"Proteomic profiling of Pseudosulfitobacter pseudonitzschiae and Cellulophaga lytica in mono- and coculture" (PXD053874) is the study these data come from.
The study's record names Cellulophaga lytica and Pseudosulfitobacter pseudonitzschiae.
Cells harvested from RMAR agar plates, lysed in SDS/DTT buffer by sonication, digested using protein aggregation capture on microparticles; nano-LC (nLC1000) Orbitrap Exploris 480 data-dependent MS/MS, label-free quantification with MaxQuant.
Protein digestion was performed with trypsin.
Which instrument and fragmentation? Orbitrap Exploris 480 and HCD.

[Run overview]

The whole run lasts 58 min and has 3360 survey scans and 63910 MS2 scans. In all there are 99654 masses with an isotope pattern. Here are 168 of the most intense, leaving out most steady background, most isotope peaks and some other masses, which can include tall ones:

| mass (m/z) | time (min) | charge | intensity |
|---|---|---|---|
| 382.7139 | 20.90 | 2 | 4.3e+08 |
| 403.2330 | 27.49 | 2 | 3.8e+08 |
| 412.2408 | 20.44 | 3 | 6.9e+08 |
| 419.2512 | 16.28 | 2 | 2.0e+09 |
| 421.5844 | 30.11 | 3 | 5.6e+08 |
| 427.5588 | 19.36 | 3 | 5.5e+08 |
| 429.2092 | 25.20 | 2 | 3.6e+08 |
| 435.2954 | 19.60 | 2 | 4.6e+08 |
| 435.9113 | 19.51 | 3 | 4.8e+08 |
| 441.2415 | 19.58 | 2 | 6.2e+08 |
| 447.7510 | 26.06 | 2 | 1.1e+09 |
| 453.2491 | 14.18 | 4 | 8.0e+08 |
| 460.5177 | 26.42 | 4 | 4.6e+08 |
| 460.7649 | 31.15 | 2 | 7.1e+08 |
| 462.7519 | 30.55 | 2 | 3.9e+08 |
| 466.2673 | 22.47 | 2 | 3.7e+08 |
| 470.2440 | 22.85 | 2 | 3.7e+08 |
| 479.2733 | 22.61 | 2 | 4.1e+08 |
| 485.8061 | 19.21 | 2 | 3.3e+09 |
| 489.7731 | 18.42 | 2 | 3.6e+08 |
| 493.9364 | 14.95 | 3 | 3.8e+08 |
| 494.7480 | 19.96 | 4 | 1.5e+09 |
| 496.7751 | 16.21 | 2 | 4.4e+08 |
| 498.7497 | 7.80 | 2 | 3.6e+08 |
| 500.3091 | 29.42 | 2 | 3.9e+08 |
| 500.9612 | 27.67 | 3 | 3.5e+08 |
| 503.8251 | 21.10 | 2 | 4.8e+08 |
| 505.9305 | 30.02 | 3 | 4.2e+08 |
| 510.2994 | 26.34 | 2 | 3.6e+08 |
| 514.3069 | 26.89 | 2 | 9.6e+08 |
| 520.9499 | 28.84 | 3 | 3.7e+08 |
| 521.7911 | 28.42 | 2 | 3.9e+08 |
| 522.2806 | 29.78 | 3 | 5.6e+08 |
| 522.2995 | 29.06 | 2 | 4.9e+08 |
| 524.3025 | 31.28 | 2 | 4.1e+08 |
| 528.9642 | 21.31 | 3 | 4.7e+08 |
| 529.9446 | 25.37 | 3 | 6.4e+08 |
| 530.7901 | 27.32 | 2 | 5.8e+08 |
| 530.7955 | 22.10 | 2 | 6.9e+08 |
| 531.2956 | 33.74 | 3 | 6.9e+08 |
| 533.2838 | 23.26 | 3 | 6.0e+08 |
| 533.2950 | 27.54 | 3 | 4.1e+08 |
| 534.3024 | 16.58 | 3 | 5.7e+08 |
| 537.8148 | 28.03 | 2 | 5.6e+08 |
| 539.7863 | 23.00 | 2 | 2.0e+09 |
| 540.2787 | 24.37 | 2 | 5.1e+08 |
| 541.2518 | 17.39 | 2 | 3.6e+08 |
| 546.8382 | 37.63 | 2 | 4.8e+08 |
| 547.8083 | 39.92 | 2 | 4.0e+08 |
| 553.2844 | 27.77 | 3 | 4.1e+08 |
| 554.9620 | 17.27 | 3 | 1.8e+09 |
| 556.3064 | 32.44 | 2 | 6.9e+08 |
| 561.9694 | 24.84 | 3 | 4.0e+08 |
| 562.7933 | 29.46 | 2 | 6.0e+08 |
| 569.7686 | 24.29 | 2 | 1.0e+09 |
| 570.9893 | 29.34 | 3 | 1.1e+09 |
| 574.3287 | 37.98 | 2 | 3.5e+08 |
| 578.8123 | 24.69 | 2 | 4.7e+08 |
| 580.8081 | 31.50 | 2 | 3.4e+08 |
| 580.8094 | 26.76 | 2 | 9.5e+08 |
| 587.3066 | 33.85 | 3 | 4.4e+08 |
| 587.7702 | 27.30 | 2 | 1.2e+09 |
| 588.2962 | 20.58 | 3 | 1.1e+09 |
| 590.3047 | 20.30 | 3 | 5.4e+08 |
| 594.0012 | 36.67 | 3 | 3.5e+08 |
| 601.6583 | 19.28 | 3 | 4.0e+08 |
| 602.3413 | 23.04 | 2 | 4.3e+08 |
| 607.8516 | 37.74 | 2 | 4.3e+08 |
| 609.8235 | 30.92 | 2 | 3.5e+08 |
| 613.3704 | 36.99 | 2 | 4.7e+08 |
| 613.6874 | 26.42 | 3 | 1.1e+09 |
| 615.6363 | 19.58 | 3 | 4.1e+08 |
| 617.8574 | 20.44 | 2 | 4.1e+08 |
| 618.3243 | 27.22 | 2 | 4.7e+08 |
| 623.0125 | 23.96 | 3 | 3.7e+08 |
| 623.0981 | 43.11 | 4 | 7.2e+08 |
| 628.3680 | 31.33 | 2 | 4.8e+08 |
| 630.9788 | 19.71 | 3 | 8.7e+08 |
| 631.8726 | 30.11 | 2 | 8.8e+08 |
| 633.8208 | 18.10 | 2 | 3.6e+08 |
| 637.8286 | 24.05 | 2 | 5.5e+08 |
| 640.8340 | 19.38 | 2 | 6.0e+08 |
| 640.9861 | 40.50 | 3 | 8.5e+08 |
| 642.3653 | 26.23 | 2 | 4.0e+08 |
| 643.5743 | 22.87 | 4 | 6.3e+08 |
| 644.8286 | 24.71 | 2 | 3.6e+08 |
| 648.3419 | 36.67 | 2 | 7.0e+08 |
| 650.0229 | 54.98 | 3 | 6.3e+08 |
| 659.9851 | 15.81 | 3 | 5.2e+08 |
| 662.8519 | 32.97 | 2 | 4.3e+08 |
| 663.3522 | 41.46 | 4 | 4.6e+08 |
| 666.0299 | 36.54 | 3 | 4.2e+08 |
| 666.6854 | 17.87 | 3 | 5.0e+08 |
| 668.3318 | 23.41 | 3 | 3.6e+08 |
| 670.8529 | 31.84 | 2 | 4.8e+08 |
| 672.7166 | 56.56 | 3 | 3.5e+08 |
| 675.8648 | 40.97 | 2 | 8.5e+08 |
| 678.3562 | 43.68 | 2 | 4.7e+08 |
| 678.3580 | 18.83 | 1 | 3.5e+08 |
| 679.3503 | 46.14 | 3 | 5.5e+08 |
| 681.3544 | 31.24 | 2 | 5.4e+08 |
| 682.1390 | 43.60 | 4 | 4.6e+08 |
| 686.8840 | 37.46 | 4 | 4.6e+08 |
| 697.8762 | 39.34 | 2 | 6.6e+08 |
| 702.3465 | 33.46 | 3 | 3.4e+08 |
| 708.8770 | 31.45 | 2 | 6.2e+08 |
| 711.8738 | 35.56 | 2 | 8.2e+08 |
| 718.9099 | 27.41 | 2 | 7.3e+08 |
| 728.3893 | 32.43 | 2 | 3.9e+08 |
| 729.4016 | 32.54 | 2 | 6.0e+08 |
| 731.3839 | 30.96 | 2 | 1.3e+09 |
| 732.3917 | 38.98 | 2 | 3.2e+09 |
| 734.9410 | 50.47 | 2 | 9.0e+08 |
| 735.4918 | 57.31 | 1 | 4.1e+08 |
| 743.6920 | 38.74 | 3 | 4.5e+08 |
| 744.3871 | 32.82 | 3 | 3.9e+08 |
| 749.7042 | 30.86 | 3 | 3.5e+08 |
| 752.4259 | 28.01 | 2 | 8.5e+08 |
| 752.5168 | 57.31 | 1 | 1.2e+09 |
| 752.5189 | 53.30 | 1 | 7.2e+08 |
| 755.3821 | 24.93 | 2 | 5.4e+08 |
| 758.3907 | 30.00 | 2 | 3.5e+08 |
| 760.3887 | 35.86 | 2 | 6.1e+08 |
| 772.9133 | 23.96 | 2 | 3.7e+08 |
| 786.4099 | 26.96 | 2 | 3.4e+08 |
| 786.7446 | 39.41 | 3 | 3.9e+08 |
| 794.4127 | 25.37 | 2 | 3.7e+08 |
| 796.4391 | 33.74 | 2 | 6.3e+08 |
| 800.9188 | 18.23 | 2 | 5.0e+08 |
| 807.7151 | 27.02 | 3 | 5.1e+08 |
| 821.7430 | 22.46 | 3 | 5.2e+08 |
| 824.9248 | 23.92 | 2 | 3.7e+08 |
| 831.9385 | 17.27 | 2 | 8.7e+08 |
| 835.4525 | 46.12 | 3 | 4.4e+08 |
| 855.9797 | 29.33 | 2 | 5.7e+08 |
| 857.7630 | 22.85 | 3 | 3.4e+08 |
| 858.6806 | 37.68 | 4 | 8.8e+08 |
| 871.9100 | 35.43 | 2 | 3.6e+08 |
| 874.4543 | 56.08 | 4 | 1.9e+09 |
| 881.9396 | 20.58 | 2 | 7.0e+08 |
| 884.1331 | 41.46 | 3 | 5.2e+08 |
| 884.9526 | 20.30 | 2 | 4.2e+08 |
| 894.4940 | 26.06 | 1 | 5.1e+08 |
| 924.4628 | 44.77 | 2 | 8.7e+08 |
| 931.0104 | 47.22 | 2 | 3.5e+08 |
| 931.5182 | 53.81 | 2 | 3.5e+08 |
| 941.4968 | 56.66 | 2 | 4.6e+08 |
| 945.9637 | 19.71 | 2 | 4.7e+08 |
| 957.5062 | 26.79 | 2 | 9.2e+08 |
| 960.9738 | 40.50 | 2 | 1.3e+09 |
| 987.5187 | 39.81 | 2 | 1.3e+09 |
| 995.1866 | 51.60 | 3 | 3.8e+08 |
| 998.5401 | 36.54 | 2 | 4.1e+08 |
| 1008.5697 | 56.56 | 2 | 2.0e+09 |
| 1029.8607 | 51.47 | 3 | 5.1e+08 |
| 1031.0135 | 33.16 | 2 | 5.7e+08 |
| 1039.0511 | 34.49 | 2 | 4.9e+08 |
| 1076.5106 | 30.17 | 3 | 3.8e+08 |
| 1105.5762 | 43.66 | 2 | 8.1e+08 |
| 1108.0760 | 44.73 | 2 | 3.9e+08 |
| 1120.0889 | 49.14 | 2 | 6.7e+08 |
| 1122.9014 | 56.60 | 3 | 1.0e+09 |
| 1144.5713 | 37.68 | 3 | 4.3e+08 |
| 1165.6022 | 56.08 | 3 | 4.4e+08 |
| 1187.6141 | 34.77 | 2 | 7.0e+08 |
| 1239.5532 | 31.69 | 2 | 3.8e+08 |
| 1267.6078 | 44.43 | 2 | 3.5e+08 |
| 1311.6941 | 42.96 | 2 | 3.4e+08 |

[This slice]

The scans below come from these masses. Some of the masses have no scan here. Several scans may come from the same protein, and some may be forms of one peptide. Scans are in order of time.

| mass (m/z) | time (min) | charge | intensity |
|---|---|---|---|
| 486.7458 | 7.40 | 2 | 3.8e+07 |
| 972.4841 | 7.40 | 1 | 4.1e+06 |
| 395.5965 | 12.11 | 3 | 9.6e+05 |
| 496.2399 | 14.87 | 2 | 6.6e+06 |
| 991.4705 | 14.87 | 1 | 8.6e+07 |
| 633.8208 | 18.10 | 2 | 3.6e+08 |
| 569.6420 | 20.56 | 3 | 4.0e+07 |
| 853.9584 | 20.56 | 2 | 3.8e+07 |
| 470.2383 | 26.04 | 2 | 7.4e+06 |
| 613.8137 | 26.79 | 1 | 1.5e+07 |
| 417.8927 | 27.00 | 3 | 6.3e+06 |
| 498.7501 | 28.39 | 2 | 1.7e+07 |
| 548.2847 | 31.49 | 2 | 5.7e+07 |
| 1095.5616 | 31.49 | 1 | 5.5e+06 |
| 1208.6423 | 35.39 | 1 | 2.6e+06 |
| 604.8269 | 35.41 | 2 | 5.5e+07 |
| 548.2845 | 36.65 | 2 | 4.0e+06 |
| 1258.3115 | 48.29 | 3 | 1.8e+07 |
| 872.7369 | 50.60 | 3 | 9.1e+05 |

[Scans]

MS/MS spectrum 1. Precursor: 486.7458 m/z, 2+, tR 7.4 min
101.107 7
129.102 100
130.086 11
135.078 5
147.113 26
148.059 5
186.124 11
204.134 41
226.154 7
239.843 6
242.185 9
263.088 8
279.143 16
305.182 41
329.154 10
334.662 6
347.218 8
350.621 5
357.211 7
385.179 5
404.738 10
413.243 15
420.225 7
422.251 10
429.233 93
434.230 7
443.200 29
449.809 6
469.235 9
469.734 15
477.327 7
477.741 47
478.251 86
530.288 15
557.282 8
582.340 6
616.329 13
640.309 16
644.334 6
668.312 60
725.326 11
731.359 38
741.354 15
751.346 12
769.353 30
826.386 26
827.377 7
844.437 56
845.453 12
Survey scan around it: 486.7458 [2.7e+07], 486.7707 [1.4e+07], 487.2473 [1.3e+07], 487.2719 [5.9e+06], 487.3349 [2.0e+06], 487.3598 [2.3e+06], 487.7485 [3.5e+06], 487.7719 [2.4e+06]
Peak labels: 147.113 [y1] | 204.134 [y2] | 305.182 [y3] | 530.288 [y5] | 644.334 [y6] | 429.233 [y8^2] | 329.154 [b3] | 443.200 [b4] | 668.312 [b6] | 334.662 [b6^2] | 769.353 [b7] | 385.179 [b7^2] | 826.386 [b8] | 129.102 [y1-H2O] | 130.086 [y1-NH3] | 186.124 [y2-H2O] | 420.225 [y8-H2O^2] | 751.346 [b7-H2O] | 477.741 [precursor-H2O^2] | 101.107 [imm K]
Proposed peptides:
1. DGRNPQTGK [high, 99%]
Protein: Histone family protein DNA-binding protein (Celly_3180, F0REI2)

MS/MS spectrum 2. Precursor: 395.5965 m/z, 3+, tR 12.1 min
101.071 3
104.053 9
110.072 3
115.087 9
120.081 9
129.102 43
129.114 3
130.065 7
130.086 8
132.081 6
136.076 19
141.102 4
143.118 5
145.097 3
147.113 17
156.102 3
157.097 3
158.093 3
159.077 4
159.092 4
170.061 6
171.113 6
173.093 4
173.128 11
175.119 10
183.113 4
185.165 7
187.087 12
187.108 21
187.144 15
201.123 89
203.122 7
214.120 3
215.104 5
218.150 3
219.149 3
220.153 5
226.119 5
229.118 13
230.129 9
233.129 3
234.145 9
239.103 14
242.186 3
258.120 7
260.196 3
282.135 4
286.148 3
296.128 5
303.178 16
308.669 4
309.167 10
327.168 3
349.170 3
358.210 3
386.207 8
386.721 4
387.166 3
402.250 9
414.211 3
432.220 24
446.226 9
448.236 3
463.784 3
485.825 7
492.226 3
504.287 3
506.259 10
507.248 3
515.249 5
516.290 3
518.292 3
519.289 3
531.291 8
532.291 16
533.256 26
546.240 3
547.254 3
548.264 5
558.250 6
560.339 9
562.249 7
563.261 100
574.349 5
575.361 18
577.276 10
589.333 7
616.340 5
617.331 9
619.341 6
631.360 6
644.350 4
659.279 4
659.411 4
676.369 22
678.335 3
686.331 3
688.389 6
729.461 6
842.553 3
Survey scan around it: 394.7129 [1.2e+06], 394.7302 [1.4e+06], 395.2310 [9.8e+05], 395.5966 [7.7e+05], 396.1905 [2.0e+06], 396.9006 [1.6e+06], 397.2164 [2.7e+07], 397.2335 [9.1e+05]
Peak labels: 147.113 [y1] | 173.128 [y3^2] | 729.461 [y7] | 842.553 [y8] | 485.825 [y9^2] | 129.102 [y1-H2O] | 130.086 [y1-NH3] | 187.144 [a2]
Proposed peptides:
1. TIKIAAKNVVK [low, 60%]
2. anything else [low, 40%]
Protein: Histone family protein DNA-binding protein (Celly_3180, F0REI2), if the peptide is right

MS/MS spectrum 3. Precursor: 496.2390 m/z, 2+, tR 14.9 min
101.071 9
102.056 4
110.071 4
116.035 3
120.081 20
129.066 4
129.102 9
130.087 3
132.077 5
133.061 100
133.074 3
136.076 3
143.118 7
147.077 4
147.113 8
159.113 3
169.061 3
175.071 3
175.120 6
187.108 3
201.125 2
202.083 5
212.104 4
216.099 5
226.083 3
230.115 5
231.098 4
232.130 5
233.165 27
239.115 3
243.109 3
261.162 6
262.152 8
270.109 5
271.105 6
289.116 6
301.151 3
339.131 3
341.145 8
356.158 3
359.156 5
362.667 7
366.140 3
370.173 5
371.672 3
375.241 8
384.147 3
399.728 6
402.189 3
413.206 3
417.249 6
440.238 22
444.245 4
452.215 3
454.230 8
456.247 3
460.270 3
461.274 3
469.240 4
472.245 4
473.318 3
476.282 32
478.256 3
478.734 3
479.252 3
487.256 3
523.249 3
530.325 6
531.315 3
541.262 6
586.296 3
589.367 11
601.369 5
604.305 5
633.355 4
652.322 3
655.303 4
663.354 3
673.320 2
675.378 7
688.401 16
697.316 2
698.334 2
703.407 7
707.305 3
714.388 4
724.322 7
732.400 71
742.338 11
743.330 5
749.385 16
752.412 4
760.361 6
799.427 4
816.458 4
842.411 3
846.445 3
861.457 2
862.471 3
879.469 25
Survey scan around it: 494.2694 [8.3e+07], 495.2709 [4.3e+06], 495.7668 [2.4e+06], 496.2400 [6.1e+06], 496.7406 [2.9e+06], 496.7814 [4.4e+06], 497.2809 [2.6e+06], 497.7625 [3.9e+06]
Peak labels: 133.061 [y1] | 232.130 [y2] | 129.066 [b2] | 230.115 [b3] | 359.156 [b4] | 472.245 [b5] | 673.320 [b7] | 760.361 [b8] | 116.035 [y1-NH3] | 301.151 [y3-H2O] | 212.104 [b3-H2O] | 341.145 [b4-H2O] | 454.230 [b5-H2O] | 541.262 [b6-H2O] | 655.303 [b7-H2O] | 742.338 [b8-H2O] | 743.330 [b8-NH3] | 101.071 [a2] | 444.245 [a5] | 271.105 [int. SNS-H2O] | 289.116 [int. SNS] | 102.056 [imm E]
Proposed peptides:
1. AGTELSNSVN [high, 99%]
Protein: Histone family protein DNA-binding protein (Celly_3180, F0REI2)

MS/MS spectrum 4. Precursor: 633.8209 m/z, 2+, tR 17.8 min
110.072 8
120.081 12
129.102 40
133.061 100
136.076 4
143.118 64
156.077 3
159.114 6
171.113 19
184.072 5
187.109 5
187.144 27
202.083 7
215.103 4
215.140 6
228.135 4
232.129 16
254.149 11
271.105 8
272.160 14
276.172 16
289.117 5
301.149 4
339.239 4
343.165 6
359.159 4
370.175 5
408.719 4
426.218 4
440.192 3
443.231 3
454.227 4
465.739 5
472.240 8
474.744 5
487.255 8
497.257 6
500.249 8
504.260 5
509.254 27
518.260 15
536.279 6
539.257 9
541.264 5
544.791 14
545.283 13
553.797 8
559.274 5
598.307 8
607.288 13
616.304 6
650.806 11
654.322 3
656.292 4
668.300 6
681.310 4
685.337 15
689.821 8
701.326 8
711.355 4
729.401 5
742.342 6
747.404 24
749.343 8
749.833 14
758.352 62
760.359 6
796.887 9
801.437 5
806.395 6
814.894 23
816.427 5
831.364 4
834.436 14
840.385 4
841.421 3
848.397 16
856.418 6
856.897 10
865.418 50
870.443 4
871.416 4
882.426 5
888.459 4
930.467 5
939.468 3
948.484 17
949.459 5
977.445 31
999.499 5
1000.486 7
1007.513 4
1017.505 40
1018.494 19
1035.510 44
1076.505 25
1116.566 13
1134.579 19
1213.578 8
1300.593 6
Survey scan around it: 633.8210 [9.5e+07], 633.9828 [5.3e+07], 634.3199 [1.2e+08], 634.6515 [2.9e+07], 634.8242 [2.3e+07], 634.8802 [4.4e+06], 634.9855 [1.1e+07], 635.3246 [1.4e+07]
Against scan 3, this peptide measures about 275.16 Da heavier. The peaks in common include that scan's y1 and y2. Moved by the same mass: that scan's b5 to 747.404 (b7 here), b7 to 948.484 (b9 here), b8 to 1035.510 (b10 here).
Peak labels: 133.061 [y1] | 232.129 [y2] | 276.172 [b2] | 747.404 [b7] | 834.436 [b8] | 948.484 [b9] | 474.744 [b9^2] | 1035.510 [b10] | 518.260 [b10^2] | 1134.579 [b11] | 215.103 [y2-NH3] | 301.149 [y3-H2O] | 616.304 [b6-H2O] | 729.401 [b7-H2O] | 816.427 [b8-H2O] | 408.719 [b8-H2O^2] | 930.467 [b9-H2O] | 465.739 [b9-H2O^2] | 1017.505 [b10-H2O] | 1018.494 [b10-NH3] | 509.254 [b10-H2O^2] | 1116.566 [b11-H2O] | 1007.513 [a10] | 271.105 [int. SNS-H2O] | 289.117 [int. SNS] | 359.159 [int. AGTE] | 120.081 [imm F]
Proposed peptides:
1. FKAGTELSNSVN [high, 99%]
Protein: Histone family protein DNA-binding protein (Celly_3180, F0REI2)

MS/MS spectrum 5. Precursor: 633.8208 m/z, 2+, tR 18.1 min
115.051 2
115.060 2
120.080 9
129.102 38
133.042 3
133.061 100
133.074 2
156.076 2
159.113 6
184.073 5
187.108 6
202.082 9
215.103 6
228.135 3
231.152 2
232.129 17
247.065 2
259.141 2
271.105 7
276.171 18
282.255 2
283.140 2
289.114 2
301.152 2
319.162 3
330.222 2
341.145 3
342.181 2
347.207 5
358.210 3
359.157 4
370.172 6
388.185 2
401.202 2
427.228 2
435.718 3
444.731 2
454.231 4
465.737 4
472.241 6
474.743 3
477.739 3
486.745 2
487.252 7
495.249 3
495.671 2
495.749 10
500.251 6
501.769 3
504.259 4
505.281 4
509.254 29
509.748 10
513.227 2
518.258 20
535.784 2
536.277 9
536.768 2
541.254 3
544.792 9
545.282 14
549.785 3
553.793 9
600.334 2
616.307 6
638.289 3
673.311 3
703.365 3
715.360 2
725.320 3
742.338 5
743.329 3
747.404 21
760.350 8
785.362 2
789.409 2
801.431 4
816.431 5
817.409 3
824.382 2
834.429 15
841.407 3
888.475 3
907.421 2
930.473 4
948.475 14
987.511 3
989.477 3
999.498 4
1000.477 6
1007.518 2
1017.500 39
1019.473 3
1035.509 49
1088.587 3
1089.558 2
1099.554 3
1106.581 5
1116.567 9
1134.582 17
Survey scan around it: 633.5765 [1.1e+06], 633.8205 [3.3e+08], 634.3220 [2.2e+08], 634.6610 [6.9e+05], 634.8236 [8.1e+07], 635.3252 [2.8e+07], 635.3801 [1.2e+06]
Same precursor as scan 4 and at about the same time. Recurring here: scan 4's b8, b9, b9^2, b10, b10^2, b11, y1 and y2.
Peak labels: 133.061 [y1] | 232.129 [y2] | 319.162 [y3] | 276.171 [b2] | 347.207 [b3] | 505.281 [b5] | 747.404 [b7] | 834.429 [b8] | 948.475 [b9] | 474.743 [b9^2] | 1035.509 [b10] | 518.258 [b10^2] | 1134.582 [b11] | 115.051 [y1-H2O] | 215.103 [y2-NH3] | 301.152 [y3-H2O] | 259.141 [b2-NH3] | 616.307 [b6-H2O] | 816.431 [b8-H2O] | 817.409 [b8-NH3] | 930.473 [b9-H2O] | 465.737 [b9-H2O^2] | 1017.500 [b10-H2O] | 509.254 [b10-H2O^2] | 509.748 [b10-NH3^2] | 1116.567 [b11-H2O] | 1007.518 [a10] | 1106.581 [a11] | 159.113 [int. SV-CO] | 184.073 [int. SN-H2O] | 187.108 [int. SV] | 202.082 [int. SN] | 271.105 [int. SNS-H2O] | 289.114 [int. SNS] | 358.210 [int. KAGT] | 359.157 [int. AGTE] | 388.185 [int. SNSV] | 401.202 [int. GTEL] | 120.080 [imm F]
Proposed peptides:
1. FKAGTELSNSVN [high, 99%]
Protein: Histone family protein DNA-binding protein (Celly_3180, F0REI2)

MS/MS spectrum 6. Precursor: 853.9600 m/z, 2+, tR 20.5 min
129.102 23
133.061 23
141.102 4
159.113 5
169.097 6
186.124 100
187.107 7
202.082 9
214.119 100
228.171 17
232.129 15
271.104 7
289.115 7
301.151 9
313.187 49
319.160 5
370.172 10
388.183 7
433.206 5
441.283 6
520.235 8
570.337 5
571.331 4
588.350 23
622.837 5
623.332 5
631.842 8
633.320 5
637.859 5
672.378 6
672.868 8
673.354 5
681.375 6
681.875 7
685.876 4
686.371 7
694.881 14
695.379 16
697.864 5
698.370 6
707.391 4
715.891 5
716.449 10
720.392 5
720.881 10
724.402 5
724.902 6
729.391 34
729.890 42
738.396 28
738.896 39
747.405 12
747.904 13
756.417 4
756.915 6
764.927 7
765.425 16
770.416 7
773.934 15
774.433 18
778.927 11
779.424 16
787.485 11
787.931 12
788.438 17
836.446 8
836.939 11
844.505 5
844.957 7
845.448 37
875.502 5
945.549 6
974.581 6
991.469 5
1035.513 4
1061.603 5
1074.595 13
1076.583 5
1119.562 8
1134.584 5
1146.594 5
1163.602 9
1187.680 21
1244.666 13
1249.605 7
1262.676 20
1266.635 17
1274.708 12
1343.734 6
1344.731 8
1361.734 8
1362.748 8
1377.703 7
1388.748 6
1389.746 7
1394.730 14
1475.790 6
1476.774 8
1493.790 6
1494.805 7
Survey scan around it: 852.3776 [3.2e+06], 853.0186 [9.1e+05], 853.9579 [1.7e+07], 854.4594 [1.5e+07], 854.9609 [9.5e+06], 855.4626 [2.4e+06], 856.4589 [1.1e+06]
Against scan 4, the neutral mass is about 440.28 Da heavier. Recurring here: scan 4's y1 and y2. Shifted by that mass, divided by the ion's charge: scan 4's b2 to 716.449 (b6 here), b7 to 1187.680 (b11 here), b8 to 1274.708 (b12 here), b9 to 1388.748 (b13 here), b9^2 to 694.881 (b13^2 here).
Peak labels: 133.061 [y1] | 232.129 [y2] | 319.160 [y3] | 433.206 [y4] | 520.235 [y5] | 633.320 [y6] | 991.469 [y10] | 1119.562 [y11] | 1266.635 [y12] | 1394.730 [y13] | 697.864 [y13^2] | 1493.790 [y14] | 747.405 [y14^2] | 214.119 [b2] | 313.187 [b3] | 441.283 [b4] | 588.350 [b5] | 716.449 [b6] | 787.485 [b7] | 844.505 [b8] | 945.549 [b9] | 1074.595 [b10] | 1187.680 [b11] | 1274.708 [b12] | 637.859 [b12^2] | 1388.748 [b13] | 694.881 [b13^2] | 1475.790 [b14] | 738.396 [b14^2] | 787.931 [b15^2] | 301.151 [y3-H2O] | 1249.605 [y12-NH3] | 1377.703 [y13-NH3] | 1476.774 [y14-NH3] | 738.896 [y14-NH3^2] | 570.337 [b5-H2O] | 571.331 [b5-NH3] | 685.876 [b13-H2O^2] | 686.371 [b13-NH3^2] | 729.391 [b14-H2O^2] | 729.890 [b14-NH3^2] | 778.927 [b15-H2O^2] | 779.424 [b15-NH3^2] | 186.124 [a2] | 844.957 [precursor-H2O^2] | 845.448 [precursor-NH3^2] | 159.113 [int. SV-CO] | 169.097 [int. SV-H2O] | 187.107 [int. SV] | 202.082 [int. SN] | 228.171 [int. VK] | 271.104 [int. SNS-H2O] | 289.115 [int. SNS] | 388.183 [int. SNSV] | 695.379 [b13^2 iso1] | 698.370 [y13^2 iso1] | 747.904 [y14^2 iso1] | 788.438 [b15^2 iso1] | 1389.746 [b13 iso1] | 1494.805 [y14 iso1]
Proposed peptides:
1. NVVKFKAGTELSNSVN [high, 99%]
Protein: Histone family protein DNA-binding protein (Celly_3180, F0REI2)

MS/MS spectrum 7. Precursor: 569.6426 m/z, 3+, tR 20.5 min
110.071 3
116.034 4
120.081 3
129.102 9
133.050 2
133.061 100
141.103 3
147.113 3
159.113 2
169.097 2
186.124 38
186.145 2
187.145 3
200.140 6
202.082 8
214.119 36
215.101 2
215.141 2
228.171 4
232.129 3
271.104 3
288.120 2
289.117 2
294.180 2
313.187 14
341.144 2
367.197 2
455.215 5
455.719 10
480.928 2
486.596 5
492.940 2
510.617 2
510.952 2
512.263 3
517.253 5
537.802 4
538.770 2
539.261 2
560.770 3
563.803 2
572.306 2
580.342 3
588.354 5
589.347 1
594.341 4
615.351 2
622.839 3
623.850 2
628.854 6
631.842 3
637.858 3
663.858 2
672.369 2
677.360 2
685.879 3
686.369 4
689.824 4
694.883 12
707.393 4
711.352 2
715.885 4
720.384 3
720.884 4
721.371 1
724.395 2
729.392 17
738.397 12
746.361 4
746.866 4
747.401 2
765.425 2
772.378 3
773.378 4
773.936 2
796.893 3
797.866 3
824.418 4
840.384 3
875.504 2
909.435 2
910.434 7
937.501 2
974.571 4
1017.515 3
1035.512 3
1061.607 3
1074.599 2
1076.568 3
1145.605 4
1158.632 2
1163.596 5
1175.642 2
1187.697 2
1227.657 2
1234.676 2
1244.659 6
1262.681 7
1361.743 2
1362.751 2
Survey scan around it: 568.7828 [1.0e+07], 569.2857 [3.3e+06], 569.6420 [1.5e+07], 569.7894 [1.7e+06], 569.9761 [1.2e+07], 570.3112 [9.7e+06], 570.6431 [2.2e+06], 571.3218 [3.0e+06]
Same neutral mass as scan 6, at another charge and at about the same time. The peaks in common include that scan's b5, b10, b12^2, b13^2, b14^2, y1, y2 and y14^2.
Peak labels: 133.061 [y1] | 232.129 [y2] | 747.401 [y14^2] | 214.119 [b2] | 313.187 [b3] | 588.354 [b5] | 1074.599 [b10] | 537.802 [b10^2] | 594.341 [b11^2] | 637.858 [b12^2] | 694.883 [b13^2] | 738.397 [b14^2] | 116.034 [y1-NH3] | 215.101 [y2-NH3] | 628.854 [b12-H2O^2] | 685.879 [b13-H2O^2] | 686.369 [b13-NH3^2] | 729.392 [b14-H2O^2] | 186.124 [a2] | 200.140 [int. KA] | 202.082 [int. SN] | 228.171 [int. VK] | 271.104 [int. SNS-H2O] | 288.120 [int. GTE] | 289.117 [int. SNS] | 120.081 [imm F]
Proposed peptides:
1. NVVKFKAGTELSNSVN [high, 99%]
Protein: Histone family protein DNA-binding protein (Celly_3180, F0REI2)

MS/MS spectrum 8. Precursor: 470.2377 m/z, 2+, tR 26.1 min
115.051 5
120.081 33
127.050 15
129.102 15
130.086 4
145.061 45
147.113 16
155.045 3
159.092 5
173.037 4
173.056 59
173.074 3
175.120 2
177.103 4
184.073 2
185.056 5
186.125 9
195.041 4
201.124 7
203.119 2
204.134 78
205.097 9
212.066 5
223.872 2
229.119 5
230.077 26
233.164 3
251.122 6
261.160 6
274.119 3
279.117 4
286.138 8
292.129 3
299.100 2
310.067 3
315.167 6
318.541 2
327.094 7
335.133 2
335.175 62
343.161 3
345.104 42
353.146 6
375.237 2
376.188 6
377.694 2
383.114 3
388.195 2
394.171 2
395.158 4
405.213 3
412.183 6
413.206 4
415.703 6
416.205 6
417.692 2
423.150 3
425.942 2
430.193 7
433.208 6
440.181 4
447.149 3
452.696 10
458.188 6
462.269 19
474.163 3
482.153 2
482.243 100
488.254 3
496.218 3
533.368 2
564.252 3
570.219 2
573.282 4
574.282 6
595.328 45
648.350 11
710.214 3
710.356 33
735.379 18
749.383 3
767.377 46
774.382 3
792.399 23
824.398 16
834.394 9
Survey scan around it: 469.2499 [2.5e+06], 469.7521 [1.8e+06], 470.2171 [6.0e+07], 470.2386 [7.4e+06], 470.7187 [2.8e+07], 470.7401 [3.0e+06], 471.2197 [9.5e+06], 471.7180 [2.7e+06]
Peak labels: 175.120 [y1] | 375.237 [y3] | 462.269 [y4] | 648.350 [y5] | 735.379 [y6] | 792.399 [y7] | 205.097 [b2] | 292.129 [b3] | 774.382 [y7-H2O] | 388.195 [y7-NH3^2] | 274.119 [b3-H2O] | 177.103 [a2] | 120.081 [imm F] | 159.092 [imm W]
Proposed peptides:
1. FGSWSVTR [fairly high, 90%]
Protein: Histone family protein DNA-binding protein (Celly_3180, F0REI2)

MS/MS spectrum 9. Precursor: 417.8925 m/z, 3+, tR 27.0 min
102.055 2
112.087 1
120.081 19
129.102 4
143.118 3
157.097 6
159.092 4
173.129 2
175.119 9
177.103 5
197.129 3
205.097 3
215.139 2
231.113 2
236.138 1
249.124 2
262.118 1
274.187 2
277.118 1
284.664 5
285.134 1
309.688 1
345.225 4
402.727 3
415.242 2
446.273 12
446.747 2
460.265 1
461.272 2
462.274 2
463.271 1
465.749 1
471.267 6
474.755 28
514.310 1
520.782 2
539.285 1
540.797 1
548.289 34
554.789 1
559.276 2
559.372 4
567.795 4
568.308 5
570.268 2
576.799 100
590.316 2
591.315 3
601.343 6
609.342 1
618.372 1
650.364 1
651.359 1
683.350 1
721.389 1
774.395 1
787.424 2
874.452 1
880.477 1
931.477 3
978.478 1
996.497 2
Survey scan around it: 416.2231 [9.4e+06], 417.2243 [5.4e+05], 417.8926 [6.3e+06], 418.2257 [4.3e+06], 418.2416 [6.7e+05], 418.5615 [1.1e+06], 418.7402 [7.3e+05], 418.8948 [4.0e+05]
Peak labels: 175.119 [y1] | 618.372 [y5] | 309.688 [y5^2] | 402.727 [y6^2] | 474.755 [y8^2] | 548.289 [y9^2] | 576.799 [y10^2] | 157.097 [b2] | 415.242 [y3-NH3] | 514.310 [y4-NH3] | 601.343 [y5-NH3] | 787.424 [y6-NH3] | 874.452 [y7-NH3] | 931.477 [y8-NH3] | 465.749 [y8-H2O^2] | 567.795 [y10-H2O^2] | 129.102 [a2] | 177.103 [int. GF-CO] | 205.097 [int. GF] | 262.118 [int. GFG] | 112.087 [imm R-NH3] | 120.081 [imm F] | 159.092 [imm W]
Proposed peptides:
1. VGFGSWSVTRR [high, 99%]
Protein: Histone family protein DNA-binding protein (Celly_3180, F0REI2)

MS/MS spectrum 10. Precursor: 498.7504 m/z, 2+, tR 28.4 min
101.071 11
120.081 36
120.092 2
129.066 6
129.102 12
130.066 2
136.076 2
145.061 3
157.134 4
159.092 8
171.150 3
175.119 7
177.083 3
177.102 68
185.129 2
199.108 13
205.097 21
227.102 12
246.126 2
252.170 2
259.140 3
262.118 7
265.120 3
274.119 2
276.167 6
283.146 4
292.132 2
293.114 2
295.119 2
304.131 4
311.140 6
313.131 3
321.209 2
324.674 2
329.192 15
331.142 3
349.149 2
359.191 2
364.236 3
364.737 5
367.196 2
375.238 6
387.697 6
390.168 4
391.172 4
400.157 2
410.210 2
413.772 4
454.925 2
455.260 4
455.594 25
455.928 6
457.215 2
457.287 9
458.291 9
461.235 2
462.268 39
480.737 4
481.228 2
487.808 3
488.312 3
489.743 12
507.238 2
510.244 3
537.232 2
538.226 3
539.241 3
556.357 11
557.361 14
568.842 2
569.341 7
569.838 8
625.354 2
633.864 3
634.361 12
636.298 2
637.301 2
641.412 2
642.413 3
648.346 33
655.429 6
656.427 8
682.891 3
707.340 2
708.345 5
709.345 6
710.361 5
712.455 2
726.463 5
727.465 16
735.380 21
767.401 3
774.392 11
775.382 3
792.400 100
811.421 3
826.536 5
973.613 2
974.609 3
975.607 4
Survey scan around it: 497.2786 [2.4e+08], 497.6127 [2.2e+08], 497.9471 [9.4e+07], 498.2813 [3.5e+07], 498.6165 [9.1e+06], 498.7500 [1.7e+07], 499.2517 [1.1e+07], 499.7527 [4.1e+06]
Compared with scan 8, this peptide measures about 57.03 Da heavier. The peaks in common include scan 8's y1, y3, y4, y5, y6 and y7. Moved by the same mass: that scan's b2 to 262.118 (b3 here), b3 to 349.149 (b4 here).
Peak labels: 175.119 [y1] | 276.167 [y2] | 375.238 [y3] | 462.268 [y4] | 648.346 [y5] | 324.674 [y5^2] | 735.380 [y6] | 792.400 [y7] | 205.097 [b2] | 262.118 [b3] | 349.149 [b4] | 259.140 [y2-NH3] | 359.191 [y6-H2O^2] | 774.392 [y7-H2O] | 775.382 [y7-NH3] | 387.697 [y7-H2O^2] | 461.235 [y8-H2O^2] | 331.142 [b4-H2O] | 177.102 [a2] | 489.743 [precursor-H2O^2] | 145.061 [int. GS] | 246.126 [int. SW-CO] | 274.119 [int. SW] | 292.132 [int. FGS] | 120.081 [imm F] | 159.092 [imm W]
Proposed peptides:
1. GFGSWSVTR [high, 99%]
Protein: Histone family protein DNA-binding protein (Celly_3180, F0REI2)

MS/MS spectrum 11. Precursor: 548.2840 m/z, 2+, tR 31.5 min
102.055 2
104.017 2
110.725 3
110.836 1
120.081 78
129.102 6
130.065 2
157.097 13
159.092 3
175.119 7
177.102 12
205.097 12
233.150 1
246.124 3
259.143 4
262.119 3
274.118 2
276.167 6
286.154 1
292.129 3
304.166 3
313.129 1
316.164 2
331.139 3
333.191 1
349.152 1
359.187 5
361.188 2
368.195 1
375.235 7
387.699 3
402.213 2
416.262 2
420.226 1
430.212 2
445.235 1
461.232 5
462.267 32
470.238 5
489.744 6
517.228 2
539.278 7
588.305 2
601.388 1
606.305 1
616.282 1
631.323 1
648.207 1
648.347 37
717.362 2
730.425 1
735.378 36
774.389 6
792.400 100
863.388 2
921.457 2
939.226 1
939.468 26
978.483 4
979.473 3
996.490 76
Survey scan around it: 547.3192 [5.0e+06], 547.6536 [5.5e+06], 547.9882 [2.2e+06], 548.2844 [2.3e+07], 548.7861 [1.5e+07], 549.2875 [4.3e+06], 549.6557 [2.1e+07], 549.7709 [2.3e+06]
Compared with scan 10, the neutral mass is about 99.07 Da heavier. Recurring here: scan 10's y1, y2, y3, y4, y5, y6 and y7. Moved by the same mass: that scan's b2 to 304.166 (b3 here), b3 to 361.188 (b4 here).
Peak labels: 175.119 [y1] | 276.167 [y2] | 375.235 [y3] | 462.267 [y4] | 648.347 [y5] | 735.378 [y6] | 368.195 [y6^2] | 792.400 [y7] | 939.468 [y8] | 470.238 [y8^2] | 996.490 [y9] | 157.097 [b2] | 304.166 [b3] | 361.188 [b4] | 259.143 [y2-NH3] | 631.323 [y5-NH3] | 316.164 [y5-NH3^2] | 717.362 [y6-H2O] | 359.187 [y6-H2O^2] | 774.389 [y7-H2O] | 387.699 [y7-H2O^2] | 461.232 [y8-H2O^2] | 978.483 [y9-H2O] | 489.744 [y9-H2O^2] | 286.154 [b3-H2O] | 430.212 [b5-H2O] | 616.282 [b6-H2O] | 129.102 [a2] | 333.191 [a4] | 539.278 [precursor-H2O^2] | 177.102 [int. GF-CO] | 205.097 [int. GF] | 246.124 [int. SW-CO] | 262.119 [int. GFG] | 274.118 [int. SW] | 292.129 [int. FGS] | 313.129 [int. GSW-H2O] | 331.139 [int. GSW] | 349.152 [int. GFGS] | 120.081 [imm F] | 159.092 [imm W]
Proposed peptides:
1. VGFGSWSVTR [high, 99%]
Protein: Histone family protein DNA-binding protein (Celly_3180, F0REI2)

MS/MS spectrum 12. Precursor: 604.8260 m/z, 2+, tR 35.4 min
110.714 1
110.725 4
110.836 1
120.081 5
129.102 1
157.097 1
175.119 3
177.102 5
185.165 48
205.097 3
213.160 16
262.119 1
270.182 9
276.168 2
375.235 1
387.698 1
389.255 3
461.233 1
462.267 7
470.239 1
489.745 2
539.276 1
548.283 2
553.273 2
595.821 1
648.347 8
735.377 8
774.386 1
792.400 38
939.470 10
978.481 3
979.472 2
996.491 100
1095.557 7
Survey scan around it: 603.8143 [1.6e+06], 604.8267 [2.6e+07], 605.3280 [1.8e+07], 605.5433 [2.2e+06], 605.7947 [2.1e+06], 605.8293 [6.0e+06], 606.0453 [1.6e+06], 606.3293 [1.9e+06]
Relative to scan 11, the neutral mass is about 113.08 Da heavier. The peaks in common include that scan's y3, y4, y5, y6, y7, y8, y8^2 and y9. Moved by the same mass: that scan's b2 to 270.182 (b3 here).
Peak labels: 175.119 [y1] | 276.168 [y2] | 375.235 [y3] | 462.267 [y4] | 648.347 [y5] | 735.377 [y6] | 792.400 [y7] | 939.470 [y8] | 470.239 [y8^2] | 996.491 [y9] | 1095.557 [y10] | 548.283 [y10^2] | 213.160 [b2] | 270.182 [b3] | 774.386 [y7-H2O] | 387.698 [y7-H2O^2] | 461.233 [y8-H2O^2] | 978.481 [y9-H2O] | 979.472 [y9-NH3] | 489.745 [y9-H2O^2] | 539.276 [y10-H2O^2] | 185.165 [a2] | 595.821 [precursor-H2O^2] | 129.102 [int. VG-CO] | 157.097 [int. VG] | 177.102 [int. GF-CO] | 205.097 [int. GF] | 262.119 [int. GFG] | 120.081 [imm F]
Proposed peptides:
1. LVGFGSWSVTR [high, 99%]
Protein: Histone family protein DNA-binding protein (Celly_3180, F0REI2)

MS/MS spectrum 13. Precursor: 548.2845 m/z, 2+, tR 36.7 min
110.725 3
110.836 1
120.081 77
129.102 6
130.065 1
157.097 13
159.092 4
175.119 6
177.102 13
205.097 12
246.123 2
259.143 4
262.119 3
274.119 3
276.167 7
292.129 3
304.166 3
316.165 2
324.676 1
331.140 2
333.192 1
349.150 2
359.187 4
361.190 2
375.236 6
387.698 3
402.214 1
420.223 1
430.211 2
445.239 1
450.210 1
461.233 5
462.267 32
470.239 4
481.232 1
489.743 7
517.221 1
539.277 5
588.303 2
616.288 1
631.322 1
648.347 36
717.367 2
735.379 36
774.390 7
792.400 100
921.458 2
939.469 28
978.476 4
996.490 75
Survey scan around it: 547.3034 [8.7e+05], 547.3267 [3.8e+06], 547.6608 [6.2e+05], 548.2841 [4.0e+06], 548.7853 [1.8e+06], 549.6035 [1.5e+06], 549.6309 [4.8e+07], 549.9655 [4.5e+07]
The same precursor as scan 11, but 5 min later. Shared peaks include scan 11's y3, y4, y5, y6, y7, y8, y8^2 and y9.
Peak labels: 175.119 [y1] | 276.167 [y2] | 375.236 [y3] | 462.267 [y4] | 648.347 [y5] | 324.676 [y5^2] | 735.379 [y6] | 792.400 [y7] | 939.469 [y8] | 470.239 [y8^2] | 996.490 [y9] | 157.097 [b2] | 304.166 [b3] | 361.190 [b4] | 259.143 [y2-NH3] | 445.239 [y4-NH3] | 631.322 [y5-NH3] | 316.165 [y5-NH3^2] | 717.367 [y6-H2O] | 359.187 [y6-H2O^2] | 774.390 [y7-H2O] | 387.698 [y7-H2O^2] | 461.233 [y8-H2O^2] | 978.476 [y9-H2O] | 489.743 [y9-H2O^2] | 430.211 [b5-H2O] | 616.288 [b6-H2O] | 129.102 [a2] | 333.192 [a4] | 539.277 [precursor-H2O^2] | 177.102 [int. GF-CO] | 205.097 [int. GF] | 246.123 [int. SW-CO] | 262.119 [int. GFG] | 274.119 [int. SW] | 292.129 [int. FGS] | 331.140 [int. GSW] | 349.150 [int. GFGS] | 120.081 [imm F] | 159.092 [imm W]
Proposed peptides:
1. VGFGSWSVTR [high, 99%]
Protein: Histone family protein DNA-binding protein (Celly_3180, F0REI2)

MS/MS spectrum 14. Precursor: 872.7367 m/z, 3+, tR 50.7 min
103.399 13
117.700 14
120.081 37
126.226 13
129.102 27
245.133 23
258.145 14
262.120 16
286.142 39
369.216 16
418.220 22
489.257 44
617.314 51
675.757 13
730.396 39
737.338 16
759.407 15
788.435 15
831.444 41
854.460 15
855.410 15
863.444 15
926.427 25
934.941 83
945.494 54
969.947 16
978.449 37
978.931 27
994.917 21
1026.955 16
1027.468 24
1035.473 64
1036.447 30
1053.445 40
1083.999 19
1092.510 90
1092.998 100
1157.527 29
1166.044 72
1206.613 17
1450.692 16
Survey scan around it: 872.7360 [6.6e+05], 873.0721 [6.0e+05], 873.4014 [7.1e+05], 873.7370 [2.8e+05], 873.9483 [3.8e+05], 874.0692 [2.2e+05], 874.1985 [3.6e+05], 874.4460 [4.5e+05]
Peak labels: no assignments
Proposed peptides: no confident match

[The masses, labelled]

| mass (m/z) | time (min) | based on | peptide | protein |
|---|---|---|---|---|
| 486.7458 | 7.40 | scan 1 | DGRNPQTGK | Histone family protein DNA-binding protein (F0REI2) |
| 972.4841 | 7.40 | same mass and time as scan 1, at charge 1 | DGRNPQTGK | Histone family protein DNA-binding protein (F0REI2) |
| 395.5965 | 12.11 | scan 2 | TIKIAAKNVVK (uncertain) | Histone family protein DNA-binding protein (F0REI2), if the peptide is right |
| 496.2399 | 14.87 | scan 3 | AGTELSNSVN | Histone family protein DNA-binding protein (F0REI2) |
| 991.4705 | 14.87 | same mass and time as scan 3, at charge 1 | AGTELSNSVN | Histone family protein DNA-binding protein (F0REI2) |
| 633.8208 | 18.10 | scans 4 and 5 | FKAGTELSNSVN | Histone family protein DNA-binding protein (F0REI2) |
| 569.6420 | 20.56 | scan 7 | NVVKFKAGTELSNSVN | Histone family protein DNA-binding protein (F0REI2) |
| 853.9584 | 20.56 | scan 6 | NVVKFKAGTELSNSVN | Histone family protein DNA-binding protein (F0REI2) |
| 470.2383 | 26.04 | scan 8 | FGSWSVTR | Histone family protein DNA-binding protein (F0REI2) |
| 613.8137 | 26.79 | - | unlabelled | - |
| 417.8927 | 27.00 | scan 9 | VGFGSWSVTRR | Histone family protein DNA-binding protein (F0REI2) |
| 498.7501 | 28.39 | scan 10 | GFGSWSVTR | Histone family protein DNA-binding protein (F0REI2) |
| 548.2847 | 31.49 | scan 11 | VGFGSWSVTR | Histone family protein DNA-binding protein (F0REI2) |
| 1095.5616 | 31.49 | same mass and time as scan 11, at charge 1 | VGFGSWSVTR | Histone family protein DNA-binding protein (F0REI2) |
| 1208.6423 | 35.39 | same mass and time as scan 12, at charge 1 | LVGFGSWSVTR | Histone family protein DNA-binding protein (F0REI2) |
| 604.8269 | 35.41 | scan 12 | LVGFGSWSVTR | Histone family protein DNA-binding protein (F0REI2) |
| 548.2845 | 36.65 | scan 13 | VGFGSWSVTR | Histone family protein DNA-binding protein (F0REI2) |
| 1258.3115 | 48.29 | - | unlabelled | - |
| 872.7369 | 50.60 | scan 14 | unlabelled | - |

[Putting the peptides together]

- Scans 1, 3, 4, 5, 6, 7, 8, 9, 10, 11, 12 and 13: 9 peptides of Histone family protein DNA-binding protein (Celly_3180, F0REI2). These scans cover residues 44-55, 59-67 and 75-90 of its 90 residues. Scan 2 may belong here too.